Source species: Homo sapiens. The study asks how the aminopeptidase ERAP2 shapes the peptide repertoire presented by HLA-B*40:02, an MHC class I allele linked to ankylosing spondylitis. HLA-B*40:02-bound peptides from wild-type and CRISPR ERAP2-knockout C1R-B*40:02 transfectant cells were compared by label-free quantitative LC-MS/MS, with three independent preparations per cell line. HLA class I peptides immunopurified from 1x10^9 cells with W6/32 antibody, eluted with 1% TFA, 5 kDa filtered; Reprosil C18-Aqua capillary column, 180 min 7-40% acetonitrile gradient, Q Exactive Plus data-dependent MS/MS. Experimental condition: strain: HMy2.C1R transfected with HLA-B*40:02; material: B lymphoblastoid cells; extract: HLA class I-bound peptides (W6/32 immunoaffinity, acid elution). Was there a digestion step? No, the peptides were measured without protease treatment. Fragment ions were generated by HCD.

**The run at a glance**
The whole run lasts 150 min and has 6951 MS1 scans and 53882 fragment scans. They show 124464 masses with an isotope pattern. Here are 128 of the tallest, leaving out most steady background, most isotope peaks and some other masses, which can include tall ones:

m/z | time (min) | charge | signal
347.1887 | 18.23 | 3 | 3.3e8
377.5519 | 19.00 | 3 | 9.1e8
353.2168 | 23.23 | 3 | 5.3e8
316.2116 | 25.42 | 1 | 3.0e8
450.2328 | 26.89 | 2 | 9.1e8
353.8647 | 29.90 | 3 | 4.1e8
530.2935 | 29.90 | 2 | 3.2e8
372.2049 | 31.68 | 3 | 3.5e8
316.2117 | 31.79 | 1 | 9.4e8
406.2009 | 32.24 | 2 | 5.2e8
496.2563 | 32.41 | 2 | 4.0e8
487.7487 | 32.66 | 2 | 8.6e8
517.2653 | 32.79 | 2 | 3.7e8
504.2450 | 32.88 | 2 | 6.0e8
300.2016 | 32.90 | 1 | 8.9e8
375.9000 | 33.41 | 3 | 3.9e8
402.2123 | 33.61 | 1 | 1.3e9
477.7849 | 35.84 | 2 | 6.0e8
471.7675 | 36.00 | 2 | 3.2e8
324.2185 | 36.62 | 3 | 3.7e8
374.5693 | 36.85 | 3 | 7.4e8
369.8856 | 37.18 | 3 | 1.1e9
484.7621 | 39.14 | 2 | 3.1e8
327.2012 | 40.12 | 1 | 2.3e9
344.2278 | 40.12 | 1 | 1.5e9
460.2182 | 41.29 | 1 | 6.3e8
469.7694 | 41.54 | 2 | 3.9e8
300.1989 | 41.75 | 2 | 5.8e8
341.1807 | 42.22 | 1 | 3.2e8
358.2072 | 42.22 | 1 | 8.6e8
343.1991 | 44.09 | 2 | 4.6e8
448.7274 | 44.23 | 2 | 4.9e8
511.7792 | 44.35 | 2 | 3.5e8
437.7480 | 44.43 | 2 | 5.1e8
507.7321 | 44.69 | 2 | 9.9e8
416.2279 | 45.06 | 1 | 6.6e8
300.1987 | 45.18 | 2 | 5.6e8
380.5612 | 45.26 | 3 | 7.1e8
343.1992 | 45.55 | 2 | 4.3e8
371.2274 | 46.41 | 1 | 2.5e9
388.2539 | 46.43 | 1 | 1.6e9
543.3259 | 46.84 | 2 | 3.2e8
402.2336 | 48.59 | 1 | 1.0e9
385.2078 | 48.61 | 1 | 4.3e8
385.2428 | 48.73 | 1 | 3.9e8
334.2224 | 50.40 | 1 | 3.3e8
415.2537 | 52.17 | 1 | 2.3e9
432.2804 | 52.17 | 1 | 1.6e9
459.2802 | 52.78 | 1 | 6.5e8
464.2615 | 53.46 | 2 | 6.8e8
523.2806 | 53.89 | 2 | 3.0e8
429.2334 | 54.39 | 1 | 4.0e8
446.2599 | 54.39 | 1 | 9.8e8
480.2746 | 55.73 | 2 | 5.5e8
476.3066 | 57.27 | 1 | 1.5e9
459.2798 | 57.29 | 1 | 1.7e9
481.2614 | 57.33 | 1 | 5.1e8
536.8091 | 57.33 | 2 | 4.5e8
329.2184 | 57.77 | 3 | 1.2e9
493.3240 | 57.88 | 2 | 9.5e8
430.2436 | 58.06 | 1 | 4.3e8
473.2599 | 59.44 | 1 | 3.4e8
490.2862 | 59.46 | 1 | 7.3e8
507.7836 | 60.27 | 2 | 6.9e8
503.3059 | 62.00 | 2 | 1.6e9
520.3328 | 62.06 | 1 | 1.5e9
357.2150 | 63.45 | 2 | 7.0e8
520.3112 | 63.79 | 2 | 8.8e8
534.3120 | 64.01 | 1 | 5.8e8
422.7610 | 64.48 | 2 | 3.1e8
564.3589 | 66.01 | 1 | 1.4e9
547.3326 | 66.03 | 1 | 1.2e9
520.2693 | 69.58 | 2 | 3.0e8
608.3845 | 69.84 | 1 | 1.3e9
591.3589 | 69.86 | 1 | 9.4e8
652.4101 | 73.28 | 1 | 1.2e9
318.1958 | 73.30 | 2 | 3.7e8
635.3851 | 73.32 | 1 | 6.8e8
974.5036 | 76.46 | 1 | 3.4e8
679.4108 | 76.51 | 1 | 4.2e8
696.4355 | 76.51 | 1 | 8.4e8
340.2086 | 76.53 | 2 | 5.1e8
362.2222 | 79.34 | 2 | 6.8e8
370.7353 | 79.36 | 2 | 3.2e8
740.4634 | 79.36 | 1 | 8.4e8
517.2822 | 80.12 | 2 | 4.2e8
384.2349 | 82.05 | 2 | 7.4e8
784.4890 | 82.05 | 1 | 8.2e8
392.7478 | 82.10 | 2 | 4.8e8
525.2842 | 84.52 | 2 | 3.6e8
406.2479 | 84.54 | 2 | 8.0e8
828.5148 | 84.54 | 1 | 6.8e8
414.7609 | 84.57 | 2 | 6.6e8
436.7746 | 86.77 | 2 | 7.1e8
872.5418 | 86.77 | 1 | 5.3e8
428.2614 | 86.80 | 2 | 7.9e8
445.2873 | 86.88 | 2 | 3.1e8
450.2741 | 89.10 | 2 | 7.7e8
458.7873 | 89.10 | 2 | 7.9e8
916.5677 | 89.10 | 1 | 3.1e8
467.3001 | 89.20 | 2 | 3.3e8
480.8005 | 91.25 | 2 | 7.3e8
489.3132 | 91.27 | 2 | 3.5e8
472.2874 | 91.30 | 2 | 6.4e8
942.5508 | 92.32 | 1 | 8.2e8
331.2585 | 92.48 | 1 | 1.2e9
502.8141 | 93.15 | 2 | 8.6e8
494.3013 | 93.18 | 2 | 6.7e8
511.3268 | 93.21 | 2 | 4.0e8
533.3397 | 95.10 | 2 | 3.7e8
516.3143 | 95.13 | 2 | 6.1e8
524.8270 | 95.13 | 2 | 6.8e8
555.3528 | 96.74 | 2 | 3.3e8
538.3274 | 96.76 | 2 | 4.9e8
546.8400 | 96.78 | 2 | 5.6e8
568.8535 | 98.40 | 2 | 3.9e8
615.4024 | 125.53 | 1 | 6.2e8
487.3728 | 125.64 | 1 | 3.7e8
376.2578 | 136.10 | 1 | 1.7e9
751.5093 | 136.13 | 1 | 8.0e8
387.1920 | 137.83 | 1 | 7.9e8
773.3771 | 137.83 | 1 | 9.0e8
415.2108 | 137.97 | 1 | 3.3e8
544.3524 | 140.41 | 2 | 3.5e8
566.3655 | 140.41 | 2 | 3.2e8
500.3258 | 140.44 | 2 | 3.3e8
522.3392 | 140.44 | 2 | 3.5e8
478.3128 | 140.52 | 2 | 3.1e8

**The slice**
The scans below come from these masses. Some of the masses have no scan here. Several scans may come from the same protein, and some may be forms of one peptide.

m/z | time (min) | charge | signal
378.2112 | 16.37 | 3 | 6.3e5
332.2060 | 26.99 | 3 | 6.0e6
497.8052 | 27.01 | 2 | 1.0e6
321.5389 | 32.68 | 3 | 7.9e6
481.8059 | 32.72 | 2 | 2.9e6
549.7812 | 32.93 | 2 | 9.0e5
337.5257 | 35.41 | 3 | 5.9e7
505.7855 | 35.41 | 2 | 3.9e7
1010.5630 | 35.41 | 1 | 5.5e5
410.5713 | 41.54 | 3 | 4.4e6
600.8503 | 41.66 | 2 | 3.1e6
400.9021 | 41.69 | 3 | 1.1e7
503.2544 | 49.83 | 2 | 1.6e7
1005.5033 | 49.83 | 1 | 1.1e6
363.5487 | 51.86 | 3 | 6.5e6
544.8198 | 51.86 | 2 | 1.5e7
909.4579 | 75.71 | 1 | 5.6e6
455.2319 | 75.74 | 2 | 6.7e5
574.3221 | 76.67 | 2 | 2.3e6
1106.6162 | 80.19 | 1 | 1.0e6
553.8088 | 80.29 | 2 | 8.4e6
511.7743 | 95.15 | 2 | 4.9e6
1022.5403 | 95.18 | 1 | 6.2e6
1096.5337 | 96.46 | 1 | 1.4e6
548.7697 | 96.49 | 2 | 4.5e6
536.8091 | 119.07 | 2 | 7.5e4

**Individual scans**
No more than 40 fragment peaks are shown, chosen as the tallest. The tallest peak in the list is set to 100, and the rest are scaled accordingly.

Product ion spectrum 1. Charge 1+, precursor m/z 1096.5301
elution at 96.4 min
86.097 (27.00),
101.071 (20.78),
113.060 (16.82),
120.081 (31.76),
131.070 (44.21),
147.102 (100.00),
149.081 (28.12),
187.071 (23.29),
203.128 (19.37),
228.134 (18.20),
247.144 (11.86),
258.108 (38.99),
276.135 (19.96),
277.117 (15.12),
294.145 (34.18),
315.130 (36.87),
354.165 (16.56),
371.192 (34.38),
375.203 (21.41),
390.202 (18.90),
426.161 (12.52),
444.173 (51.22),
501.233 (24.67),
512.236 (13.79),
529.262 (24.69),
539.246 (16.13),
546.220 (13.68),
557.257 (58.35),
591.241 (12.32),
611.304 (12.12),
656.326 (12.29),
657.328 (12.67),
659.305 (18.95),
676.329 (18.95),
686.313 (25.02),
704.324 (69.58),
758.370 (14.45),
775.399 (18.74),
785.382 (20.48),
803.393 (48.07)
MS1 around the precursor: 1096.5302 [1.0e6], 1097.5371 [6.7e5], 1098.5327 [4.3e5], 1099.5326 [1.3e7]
Peptide candidates:
#1 GEQELFVQF | secure
From: Conserved oligomeric Golgi complex subunit 8 (COG8, Q96MW5)
Annotation:
y2: 294.145
b2: 187.071
b3: 315.130
b4: 444.173
b5: 557.257
b6: 704.324
b7: 803.393
y2-18: 276.135
y3-18: 375.203
b4-18: 426.161
b5-18: 539.246
b6-18: 686.313
b7-18: 785.382
a5: 529.262
a6: 676.329
a7: 775.399
internal-VQ: 228.134
internal-FV: 247.144
internal-EQ: 258.108
internal-QEL: 371.192
internal-ELF: 390.202
imm L/I: 86.097
imm Q: 101.071
imm F: 120.081

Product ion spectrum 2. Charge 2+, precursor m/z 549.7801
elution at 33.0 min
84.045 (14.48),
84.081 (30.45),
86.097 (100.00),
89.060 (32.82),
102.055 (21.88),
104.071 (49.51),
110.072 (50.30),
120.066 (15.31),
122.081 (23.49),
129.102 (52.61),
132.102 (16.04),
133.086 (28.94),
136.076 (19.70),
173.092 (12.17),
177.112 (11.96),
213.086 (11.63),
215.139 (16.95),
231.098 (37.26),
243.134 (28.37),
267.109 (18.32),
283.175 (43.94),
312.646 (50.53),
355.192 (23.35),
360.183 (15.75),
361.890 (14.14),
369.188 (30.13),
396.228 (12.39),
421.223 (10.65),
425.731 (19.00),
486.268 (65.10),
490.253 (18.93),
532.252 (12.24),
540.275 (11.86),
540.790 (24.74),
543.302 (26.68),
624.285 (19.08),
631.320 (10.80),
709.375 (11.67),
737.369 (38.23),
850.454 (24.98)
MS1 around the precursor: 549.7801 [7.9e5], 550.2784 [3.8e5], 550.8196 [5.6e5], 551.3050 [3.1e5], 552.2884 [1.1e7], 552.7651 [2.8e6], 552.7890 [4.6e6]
Peptide candidates:
#1 REHNSILET | secure
From: Golgin subfamily A member 3 (GOLGA3, Q08378)
Annotation:
y1: 120.066
b5: 624.285
b5^2: 312.646
b6: 737.369
b6^2: 369.188
b7: 850.454
b7^2: 425.731
b8^2: 490.253
y1-18: 102.055
y2-18: 231.098
b6-18^2: 360.183
a6: 709.375
internal-LE-28: 215.139
internal-LE: 243.134
internal-EH: 267.109
imm E-18: 84.045
imm L/I: 86.097
imm H: 110.072

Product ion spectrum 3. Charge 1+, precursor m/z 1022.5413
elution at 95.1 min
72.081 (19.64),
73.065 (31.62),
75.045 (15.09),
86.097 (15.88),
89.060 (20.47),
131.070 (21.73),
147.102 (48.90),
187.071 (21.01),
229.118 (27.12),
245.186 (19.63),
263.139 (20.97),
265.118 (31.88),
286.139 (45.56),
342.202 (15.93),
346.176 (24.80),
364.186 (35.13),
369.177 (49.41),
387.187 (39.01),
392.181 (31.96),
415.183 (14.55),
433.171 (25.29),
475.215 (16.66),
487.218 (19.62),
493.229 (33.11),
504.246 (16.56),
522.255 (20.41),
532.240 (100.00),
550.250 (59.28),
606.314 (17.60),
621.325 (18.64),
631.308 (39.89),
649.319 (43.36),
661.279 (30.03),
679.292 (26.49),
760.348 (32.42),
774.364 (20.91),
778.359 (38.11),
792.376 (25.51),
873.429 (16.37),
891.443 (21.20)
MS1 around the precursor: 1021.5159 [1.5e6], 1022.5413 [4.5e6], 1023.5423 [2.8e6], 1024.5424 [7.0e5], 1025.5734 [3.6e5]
Peptide candidates:
#1 GEVTYVELL | secure
From: Heterogeneous nuclear ribonucleoprotein M (HNRNPM, P52272)
Annotation:
y2: 245.186
b2: 187.071
b3: 286.139
b4: 387.187
b5: 550.250
b6: 649.319
b7: 778.359
b8: 891.443
b4-18: 369.177
b5-18: 532.240
b6-18: 631.308
b7-18: 760.348
b8-18: 873.429
a5: 522.255
a6: 621.325
internal-EV: 229.118
internal-YV: 263.139
internal-TY: 265.118
internal-VEL: 342.202
internal-VTY-18: 346.176
internal-VTY: 364.186
internal-YVE: 392.181
internal-EVTY: 493.229
imm V: 72.081
imm L/I: 86.097

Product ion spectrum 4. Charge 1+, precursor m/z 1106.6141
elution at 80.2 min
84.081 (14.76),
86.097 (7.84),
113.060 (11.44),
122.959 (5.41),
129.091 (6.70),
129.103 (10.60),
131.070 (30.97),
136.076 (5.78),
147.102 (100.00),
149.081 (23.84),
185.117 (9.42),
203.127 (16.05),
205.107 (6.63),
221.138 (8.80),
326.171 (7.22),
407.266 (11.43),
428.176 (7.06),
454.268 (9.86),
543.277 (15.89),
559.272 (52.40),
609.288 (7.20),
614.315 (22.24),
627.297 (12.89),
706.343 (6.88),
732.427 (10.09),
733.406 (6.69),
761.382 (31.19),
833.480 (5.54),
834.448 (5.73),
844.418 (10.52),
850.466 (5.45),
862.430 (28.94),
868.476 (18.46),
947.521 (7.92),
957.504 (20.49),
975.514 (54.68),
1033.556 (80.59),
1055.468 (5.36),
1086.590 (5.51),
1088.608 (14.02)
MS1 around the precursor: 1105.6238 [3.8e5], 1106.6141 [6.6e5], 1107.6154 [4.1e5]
Peptide candidates:
#1 KEVGEAFTIL | secure
From: DnaJ homolog subfamily C member 7 (DNAJC7, Q99615)
Annotation:
b5: 543.277
b6: 614.315
b7: 761.382
b8: 862.430
b9: 975.514
b8-18: 844.418
b9-18: 957.504
a9: 947.521
precursor-18: 1088.608
imm K-17: 84.081
imm L/I: 86.097

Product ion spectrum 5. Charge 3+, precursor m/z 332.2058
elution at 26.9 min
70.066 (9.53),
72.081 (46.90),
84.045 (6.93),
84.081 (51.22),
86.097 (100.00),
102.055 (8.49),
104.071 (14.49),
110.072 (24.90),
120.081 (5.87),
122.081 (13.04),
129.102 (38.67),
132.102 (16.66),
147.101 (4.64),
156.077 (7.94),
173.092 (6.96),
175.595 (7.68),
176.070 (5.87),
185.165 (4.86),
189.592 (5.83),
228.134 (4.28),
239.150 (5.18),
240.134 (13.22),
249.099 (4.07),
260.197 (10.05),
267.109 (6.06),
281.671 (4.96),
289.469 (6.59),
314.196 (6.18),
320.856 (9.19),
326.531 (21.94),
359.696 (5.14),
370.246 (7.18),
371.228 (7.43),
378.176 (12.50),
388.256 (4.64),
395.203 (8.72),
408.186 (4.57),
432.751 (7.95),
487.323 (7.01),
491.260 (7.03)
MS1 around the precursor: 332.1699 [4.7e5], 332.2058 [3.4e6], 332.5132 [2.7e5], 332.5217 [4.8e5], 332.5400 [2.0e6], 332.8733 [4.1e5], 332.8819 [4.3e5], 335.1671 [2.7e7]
Peptide candidates:
#1 KEHLVQKL | secure
From: Golgin subfamily A member 3 (GOLGA3, Q08378)
Annotation:
y1: 132.102
y2: 260.197
y3: 388.256
y4: 487.323
b3: 395.203
y3-18: 370.246
y3-17: 371.228
b2-18: 240.134
b3-17: 378.176
b3-17^2: 189.592
b4-17: 491.260
b6-17^2: 359.696
precursor-17^3: 326.531
internal-VQ: 228.134
internal-EH-18: 249.099
internal-EH: 267.109
imm V: 72.081
imm E-18: 84.045
imm K-17: 84.081
imm L/I: 86.097
imm E: 102.055
imm H: 110.072

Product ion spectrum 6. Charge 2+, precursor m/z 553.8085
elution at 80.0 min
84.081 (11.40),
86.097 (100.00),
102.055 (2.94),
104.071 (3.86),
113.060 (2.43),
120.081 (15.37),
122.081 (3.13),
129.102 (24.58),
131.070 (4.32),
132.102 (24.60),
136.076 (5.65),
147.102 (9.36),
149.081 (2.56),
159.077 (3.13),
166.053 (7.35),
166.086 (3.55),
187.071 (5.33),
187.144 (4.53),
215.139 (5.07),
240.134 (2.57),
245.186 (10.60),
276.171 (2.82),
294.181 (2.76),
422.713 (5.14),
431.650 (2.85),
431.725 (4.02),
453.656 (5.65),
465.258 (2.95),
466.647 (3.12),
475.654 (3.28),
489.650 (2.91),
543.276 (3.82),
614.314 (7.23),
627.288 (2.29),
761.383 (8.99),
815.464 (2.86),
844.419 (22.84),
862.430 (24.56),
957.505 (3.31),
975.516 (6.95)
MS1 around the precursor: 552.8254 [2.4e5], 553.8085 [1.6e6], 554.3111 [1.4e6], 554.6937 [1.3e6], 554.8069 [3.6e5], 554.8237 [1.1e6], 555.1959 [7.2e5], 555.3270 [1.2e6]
The same neutral mass as scan 4, in a different charge state and at about the same time. Shared peaks include that scan's b5, b6, b7, b8 and b9.
Peptide candidates:
#1 KEVGEAFTIL | secure
From: DnaJ homolog subfamily C member 7 (DNAJC7, Q99615)
Annotation:
y1: 132.102
y2: 245.186
b5: 543.276
b6: 614.314
b7: 761.383
b8: 862.430
b9: 975.516
b2-18: 240.134
b8-18: 844.419
b8-18^2: 422.713
b9-18: 957.505
internal-GE-28: 159.077
internal-GE: 187.071
internal-TI-28: 187.144
internal-TI: 215.139
imm K-17: 84.081
imm L/I: 86.097
imm E: 102.055
imm F: 120.081

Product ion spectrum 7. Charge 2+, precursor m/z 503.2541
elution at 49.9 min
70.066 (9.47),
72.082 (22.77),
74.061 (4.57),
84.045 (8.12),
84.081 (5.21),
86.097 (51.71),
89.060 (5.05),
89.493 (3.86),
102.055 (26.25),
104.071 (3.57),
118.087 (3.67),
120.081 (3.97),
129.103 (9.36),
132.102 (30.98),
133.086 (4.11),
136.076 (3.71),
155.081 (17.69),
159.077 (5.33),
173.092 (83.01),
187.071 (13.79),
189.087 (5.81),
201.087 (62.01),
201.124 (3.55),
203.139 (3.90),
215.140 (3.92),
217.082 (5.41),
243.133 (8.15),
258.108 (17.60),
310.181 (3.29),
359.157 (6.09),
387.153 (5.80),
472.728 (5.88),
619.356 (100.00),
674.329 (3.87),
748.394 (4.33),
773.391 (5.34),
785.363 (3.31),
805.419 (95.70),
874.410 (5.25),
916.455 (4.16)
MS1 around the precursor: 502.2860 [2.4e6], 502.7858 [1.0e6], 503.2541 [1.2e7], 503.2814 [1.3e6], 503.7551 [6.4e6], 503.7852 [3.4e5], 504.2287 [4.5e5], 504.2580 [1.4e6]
Peptide candidates:
#1 AEGEPRYAL | secure
From: MYG1 exonuclease (MYG1, Q9HB07)
Annotation:
y1: 132.102
y2: 203.139
y5: 619.356
y5^2: 310.181
y6: 748.394
y7: 805.419
b2: 201.087
b3: 258.108
b4: 387.153
b8: 874.410
y8-18: 916.455
b7-18: 785.363
a2: 173.092
a4: 359.157
internal-EG-28: 159.077
internal-EG: 187.071
imm P: 70.066
imm E-18: 84.045
imm L/I: 86.097
imm E: 102.055
imm Y: 136.076

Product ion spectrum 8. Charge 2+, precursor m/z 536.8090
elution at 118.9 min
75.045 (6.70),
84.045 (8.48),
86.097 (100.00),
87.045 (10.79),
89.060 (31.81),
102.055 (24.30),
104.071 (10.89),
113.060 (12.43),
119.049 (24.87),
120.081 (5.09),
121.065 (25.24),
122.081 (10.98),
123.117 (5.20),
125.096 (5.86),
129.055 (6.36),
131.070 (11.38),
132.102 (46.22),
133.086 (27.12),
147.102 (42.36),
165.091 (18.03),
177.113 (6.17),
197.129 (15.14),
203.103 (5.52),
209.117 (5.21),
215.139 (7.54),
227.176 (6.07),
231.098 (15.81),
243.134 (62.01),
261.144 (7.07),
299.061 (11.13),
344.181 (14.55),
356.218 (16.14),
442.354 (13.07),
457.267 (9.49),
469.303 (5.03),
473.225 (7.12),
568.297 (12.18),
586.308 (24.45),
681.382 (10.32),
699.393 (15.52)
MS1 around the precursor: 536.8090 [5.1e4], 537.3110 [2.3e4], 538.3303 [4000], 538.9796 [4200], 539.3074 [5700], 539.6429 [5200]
Peptide candidates:
#1 TEILEILEI | secure
From: Conserved oligomeric Golgi complex subunit 8 (COG8, Q96MW5)
Annotation:
y1: 132.102
y2: 261.144
b2: 231.098
b3: 344.181
b4: 457.267
b5: 586.308
b6: 699.393
y2-18: 243.134
y3-18: 356.218
y4-18: 469.303
b5-18: 568.297
b6-18: 681.382
a2: 203.103
internal-IL: 227.176
imm E-18: 84.045
imm L/I: 86.097
imm E: 102.055

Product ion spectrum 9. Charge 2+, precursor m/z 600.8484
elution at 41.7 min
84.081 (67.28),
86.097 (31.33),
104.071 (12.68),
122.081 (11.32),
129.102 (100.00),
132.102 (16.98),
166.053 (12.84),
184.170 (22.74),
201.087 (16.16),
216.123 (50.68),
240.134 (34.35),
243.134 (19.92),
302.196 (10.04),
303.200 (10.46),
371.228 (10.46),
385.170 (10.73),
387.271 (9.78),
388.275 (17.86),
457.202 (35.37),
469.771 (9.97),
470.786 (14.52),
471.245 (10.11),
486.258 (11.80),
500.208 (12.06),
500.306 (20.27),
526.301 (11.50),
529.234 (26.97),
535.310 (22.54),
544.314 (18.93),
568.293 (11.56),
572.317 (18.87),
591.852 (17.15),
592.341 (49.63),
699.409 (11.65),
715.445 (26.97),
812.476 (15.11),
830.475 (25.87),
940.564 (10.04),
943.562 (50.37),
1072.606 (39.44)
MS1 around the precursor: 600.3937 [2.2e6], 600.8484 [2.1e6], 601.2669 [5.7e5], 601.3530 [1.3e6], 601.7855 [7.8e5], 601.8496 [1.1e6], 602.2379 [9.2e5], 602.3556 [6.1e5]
Peptide candidates:
#1 KEIDGRLKEL | secure
From: 26S proteasome regulatory subunit 10B (PSMC6, P62333)
Annotation:
y1: 132.102
y6: 715.445
y7: 830.475
y8: 943.562
y9: 1072.606
b3: 371.228
b4: 486.258
b7: 812.476
b8: 940.564
b8^2: 470.786
b9^2: 535.310
y2-18: 243.134
b2-18: 240.134
b9-18^2: 526.301
precursor-18^2: 591.852
precursor-17^2: 592.341
imm K-17: 84.081
imm L/I: 86.097

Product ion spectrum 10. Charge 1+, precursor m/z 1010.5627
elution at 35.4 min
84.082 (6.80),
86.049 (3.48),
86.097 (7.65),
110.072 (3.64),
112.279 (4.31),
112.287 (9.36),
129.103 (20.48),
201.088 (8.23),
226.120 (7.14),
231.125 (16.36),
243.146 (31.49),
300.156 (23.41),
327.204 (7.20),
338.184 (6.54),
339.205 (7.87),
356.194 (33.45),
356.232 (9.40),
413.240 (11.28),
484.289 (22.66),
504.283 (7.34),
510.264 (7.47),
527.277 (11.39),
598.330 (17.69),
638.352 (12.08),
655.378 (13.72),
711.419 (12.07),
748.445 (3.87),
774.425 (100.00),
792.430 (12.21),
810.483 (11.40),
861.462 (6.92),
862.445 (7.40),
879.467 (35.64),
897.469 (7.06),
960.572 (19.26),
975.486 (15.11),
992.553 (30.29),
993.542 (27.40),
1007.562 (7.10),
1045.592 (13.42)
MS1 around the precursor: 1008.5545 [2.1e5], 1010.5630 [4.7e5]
Peptide candidates:
#1 AEVLNKHSL | secure
From: Heterogeneous nuclear ribonucleoprotein M (HNRNPM, P52272)
Annotation:
y3: 356.194
y4: 484.289
y5: 598.330
y6: 711.419
y7: 810.483
b2: 201.088
b3: 300.156
b4: 413.240
b5: 527.277
b6: 655.378
b7: 792.430
b8: 879.467
y3-18: 338.184
b6-17: 638.352
b7-18: 774.425
b8-18: 861.462
b8-17: 862.445
precursor-18: 992.553
precursor-17: 993.542
internal-NK: 243.146
internal-VLN: 327.204
internal-LNK: 356.232
imm K-17: 84.082
imm L/I: 86.097
imm H: 110.072

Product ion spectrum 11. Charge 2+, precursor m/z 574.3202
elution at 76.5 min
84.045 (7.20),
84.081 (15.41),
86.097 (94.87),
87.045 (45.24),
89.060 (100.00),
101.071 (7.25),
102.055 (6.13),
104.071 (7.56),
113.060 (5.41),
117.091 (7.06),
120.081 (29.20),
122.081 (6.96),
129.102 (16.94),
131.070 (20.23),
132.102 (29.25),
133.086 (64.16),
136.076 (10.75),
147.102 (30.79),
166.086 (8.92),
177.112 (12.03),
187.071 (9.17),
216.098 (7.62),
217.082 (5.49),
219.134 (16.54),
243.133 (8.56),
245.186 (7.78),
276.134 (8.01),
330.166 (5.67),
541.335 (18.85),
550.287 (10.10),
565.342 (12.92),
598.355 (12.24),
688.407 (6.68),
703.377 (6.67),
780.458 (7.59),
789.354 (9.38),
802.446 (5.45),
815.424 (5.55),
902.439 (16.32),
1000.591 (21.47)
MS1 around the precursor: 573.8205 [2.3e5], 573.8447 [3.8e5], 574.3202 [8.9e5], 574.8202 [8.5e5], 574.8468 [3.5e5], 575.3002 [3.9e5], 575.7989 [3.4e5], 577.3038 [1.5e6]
Peptide candidates:
#1 KELVQPFSSL | probable
From: Dipeptidyl peptidase 9 (DPP9, Q86TI2)
Annotation:
y1: 132.102
y2: 219.134
y5: 550.287
b5: 598.355
imm E-18: 84.045
imm K-17: 84.081
imm L/I: 86.097
imm Q: 101.071
imm E: 102.055
imm F: 120.081

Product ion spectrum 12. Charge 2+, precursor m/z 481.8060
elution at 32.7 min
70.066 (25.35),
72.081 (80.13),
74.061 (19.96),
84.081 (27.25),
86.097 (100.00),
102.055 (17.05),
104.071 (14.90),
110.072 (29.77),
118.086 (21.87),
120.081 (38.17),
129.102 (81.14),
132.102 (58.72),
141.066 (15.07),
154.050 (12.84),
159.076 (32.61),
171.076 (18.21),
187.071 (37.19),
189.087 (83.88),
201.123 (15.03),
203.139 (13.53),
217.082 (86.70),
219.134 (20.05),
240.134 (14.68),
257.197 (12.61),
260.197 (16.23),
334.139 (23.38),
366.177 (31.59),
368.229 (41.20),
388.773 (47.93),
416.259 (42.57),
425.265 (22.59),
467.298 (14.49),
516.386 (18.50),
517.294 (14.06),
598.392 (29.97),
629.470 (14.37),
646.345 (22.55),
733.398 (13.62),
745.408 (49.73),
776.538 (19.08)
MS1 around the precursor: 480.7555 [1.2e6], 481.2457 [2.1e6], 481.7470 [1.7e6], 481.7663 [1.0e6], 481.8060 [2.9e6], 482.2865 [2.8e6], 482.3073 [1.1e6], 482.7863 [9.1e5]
Peptide candidates:
#1 GEFLKKKL | secure
From: Kelch-like protein 11 (KLHL11, Q9NVR0)
Annotation:
y1: 132.102
y2: 260.197
y4: 516.386
y5: 629.470
y6: 776.538
y6^2: 388.773
b2: 187.071
b3: 334.139
b7^2: 416.259
a2: 159.076
imm K-17: 84.081
imm L/I: 86.097
imm E: 102.055
imm F: 120.081

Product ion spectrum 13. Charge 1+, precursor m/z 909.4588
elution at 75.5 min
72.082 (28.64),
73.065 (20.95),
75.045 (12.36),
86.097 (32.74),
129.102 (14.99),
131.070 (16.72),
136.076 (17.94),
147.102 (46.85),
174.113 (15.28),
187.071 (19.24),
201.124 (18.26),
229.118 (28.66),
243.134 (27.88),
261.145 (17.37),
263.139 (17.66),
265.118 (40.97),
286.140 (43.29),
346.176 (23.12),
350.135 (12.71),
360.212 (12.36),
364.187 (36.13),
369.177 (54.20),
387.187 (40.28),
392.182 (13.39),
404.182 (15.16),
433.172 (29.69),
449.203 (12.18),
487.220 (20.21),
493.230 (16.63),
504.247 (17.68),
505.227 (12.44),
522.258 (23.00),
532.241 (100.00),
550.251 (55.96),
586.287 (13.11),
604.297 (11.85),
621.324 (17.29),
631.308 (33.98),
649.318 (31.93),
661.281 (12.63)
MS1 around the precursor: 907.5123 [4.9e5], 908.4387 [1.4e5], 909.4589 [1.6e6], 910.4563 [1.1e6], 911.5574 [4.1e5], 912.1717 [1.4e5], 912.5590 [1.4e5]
Against scan 3, this peptide measures about 113.08 Da lighter. Shared peaks include scan 3's b2, b3, b4, b5 and b6.
Peptide candidates:
#1 GEVTYVEL | probable
#2 GLDTYVEI | outside chance
From: Heterogeneous nuclear ribonucleoprotein M (HNRNPM, P52272) (or a close relative)
Annotation (best match):
y2: 261.145
y3: 360.212
b2: 187.071
b3: 286.140
b4: 387.187
b5: 550.251
b6: 649.318
y2-18: 243.134
b4-18: 369.177
b5-18: 532.241
b6-18: 631.308
a5: 522.258
a6: 621.324
internal-VT: 201.124
internal-EV: 229.118
internal-YV: 263.139
internal-TY: 265.118
internal-VTY-18: 346.176
internal-VTY: 364.187
internal-YVE: 392.182
internal-EVTY: 493.230
imm V: 72.082
imm L/I: 86.097
imm Y: 136.076

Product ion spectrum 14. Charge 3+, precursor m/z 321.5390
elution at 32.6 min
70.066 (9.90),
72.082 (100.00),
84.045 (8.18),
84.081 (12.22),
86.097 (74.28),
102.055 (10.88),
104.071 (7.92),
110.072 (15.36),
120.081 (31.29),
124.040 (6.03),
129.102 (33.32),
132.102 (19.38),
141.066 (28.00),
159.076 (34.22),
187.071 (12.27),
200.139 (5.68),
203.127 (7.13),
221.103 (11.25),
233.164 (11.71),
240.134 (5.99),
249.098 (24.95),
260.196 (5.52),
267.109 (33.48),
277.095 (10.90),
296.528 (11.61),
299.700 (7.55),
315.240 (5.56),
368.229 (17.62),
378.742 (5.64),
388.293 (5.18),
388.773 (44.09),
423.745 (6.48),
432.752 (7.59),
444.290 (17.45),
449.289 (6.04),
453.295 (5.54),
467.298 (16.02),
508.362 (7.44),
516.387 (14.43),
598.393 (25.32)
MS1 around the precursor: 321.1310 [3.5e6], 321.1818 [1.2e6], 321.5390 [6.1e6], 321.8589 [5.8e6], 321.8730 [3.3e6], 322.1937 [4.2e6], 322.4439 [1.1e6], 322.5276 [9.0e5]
The same neutral mass as scan 12, in a different charge state and at about the same time. Recurring here: scan 12's b2, y1, y2, y4 and y6^2.
Peptide candidates:
#1 GEFLKKKL | secure
From: Kelch-like protein 11 (KLHL11, Q9NVR0)
Annotation:
y1: 132.102
y2: 260.196
y3: 388.293
y4: 516.387
y5^2: 315.240
y6^2: 388.773
y7^2: 453.295
b2: 187.071
y7-18^2: 444.290
a2: 159.076
imm E-18: 84.045
imm K-17: 84.081
imm L/I: 86.097
imm E: 102.055
imm F: 120.081

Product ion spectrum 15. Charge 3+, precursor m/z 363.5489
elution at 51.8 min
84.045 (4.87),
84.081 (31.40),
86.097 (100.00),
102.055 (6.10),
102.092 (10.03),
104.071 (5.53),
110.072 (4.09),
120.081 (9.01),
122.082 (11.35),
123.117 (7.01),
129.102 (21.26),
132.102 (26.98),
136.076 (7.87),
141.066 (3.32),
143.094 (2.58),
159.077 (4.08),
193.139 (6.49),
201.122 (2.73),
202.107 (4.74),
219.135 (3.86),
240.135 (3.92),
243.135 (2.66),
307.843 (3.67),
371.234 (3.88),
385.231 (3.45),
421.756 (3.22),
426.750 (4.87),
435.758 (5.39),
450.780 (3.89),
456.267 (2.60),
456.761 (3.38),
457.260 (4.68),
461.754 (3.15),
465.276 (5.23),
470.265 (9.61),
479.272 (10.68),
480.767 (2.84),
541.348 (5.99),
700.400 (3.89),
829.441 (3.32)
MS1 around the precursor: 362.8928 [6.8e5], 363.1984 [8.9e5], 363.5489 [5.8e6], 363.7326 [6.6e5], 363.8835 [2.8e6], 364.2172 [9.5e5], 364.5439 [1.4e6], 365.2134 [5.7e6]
Peptide candidates:
#1 KELERLTSL | secure
From: DnaJ homolog subfamily B member 14 (DNAJB14, Q8TBM8)
Annotation:
y1: 132.102
y2: 219.135
y8^2: 480.767
b3: 371.234
b6^2: 385.231
b7^2: 435.758
b8^2: 479.272
y2-18: 201.122
y6-18: 700.400
b2-18: 240.135
b7-18^2: 426.750
b8-18^2: 470.265
internal-EL: 243.135
imm E-18: 84.045
imm K-17: 84.081
imm L/I: 86.097
imm E: 102.055

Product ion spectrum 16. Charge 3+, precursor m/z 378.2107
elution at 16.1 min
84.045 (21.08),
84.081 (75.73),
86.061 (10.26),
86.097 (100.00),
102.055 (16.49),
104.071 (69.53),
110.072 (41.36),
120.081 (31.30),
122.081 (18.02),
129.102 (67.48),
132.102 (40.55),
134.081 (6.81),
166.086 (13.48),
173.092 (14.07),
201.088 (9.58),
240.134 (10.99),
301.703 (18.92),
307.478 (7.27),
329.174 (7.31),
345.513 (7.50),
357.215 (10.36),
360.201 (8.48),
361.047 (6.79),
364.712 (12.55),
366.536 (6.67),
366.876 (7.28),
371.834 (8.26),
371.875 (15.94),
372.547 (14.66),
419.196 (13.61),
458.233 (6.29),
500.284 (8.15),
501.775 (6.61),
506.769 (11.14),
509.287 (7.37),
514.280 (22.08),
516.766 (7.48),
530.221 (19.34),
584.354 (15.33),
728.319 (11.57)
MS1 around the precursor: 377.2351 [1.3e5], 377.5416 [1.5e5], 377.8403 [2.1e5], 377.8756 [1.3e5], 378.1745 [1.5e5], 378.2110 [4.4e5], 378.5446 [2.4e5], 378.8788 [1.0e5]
Peptide candidates: unassigned

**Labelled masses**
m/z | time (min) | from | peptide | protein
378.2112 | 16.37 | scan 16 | no label | -
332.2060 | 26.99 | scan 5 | KEHLVQKL | GOLGA3
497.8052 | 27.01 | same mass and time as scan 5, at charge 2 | KEHLVQKL | GOLGA3
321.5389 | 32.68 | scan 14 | GEFLKKKL | KLHL11
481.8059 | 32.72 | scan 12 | GEFLKKKL | KLHL11
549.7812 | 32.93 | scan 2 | REHNSILET | GOLGA3
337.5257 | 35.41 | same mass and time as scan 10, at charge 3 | AEVLNKHSL | HNRNPM
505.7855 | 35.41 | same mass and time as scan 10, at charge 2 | AEVLNKHSL | HNRNPM
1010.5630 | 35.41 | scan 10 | AEVLNKHSL | HNRNPM
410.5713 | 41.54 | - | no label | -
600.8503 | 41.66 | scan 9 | KEIDGRLKEL | PSMC6
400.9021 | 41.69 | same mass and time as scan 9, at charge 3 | KEIDGRLKEL | PSMC6
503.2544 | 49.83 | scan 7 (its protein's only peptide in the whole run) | AEGEPRYAL | MYG1 (rests on one peptide)
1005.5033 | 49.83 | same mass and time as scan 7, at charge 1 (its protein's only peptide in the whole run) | AEGEPRYAL | MYG1 (rests on one peptide)
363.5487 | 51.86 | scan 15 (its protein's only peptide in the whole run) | KELERLTSL | DNAJB14 (rests on one peptide)
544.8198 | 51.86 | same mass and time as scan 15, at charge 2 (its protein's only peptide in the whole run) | KELERLTSL | DNAJB14 (rests on one peptide)
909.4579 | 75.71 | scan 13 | GEVTYVEL | HNRNPM (or a close relative)
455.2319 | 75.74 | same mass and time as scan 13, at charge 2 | GEVTYVEL | HNRNPM (or a close relative)
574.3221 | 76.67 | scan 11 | KELVQPFSSL | DPP9
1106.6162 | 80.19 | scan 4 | KEVGEAFTIL | DNAJC7
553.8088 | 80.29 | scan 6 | KEVGEAFTIL | DNAJC7
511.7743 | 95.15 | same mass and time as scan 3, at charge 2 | GEVTYVELL | HNRNPM
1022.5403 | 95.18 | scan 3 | GEVTYVELL | HNRNPM
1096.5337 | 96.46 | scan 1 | GEQELFVQF | COG8
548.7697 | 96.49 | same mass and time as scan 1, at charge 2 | GEQELFVQF | COG8
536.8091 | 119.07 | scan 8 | TEILEILEI | COG8

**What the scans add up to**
- Scans 1 and 8: 2 peptides of Conserved oligomeric Golgi complex subunit 8 (COG8, Q96MW5). These scans cover residues 150-158 and 490-498 of its 612 residues.
- Scans 2 and 5: 2 peptides of Golgin subfamily A member 3 (GOLGA3, Q08378). These scans cover residues 1132-1140 and 1226-1233 of its 1498 residues.
- Scans 3, 10 and 13: 3 peptides of Heterogeneous nuclear ribonucleoprotein M (HNRNPM, P52272). These scans cover residues 96-104 and 129-137 of its 730 residues. 1 of the peptides could also come from a close relative.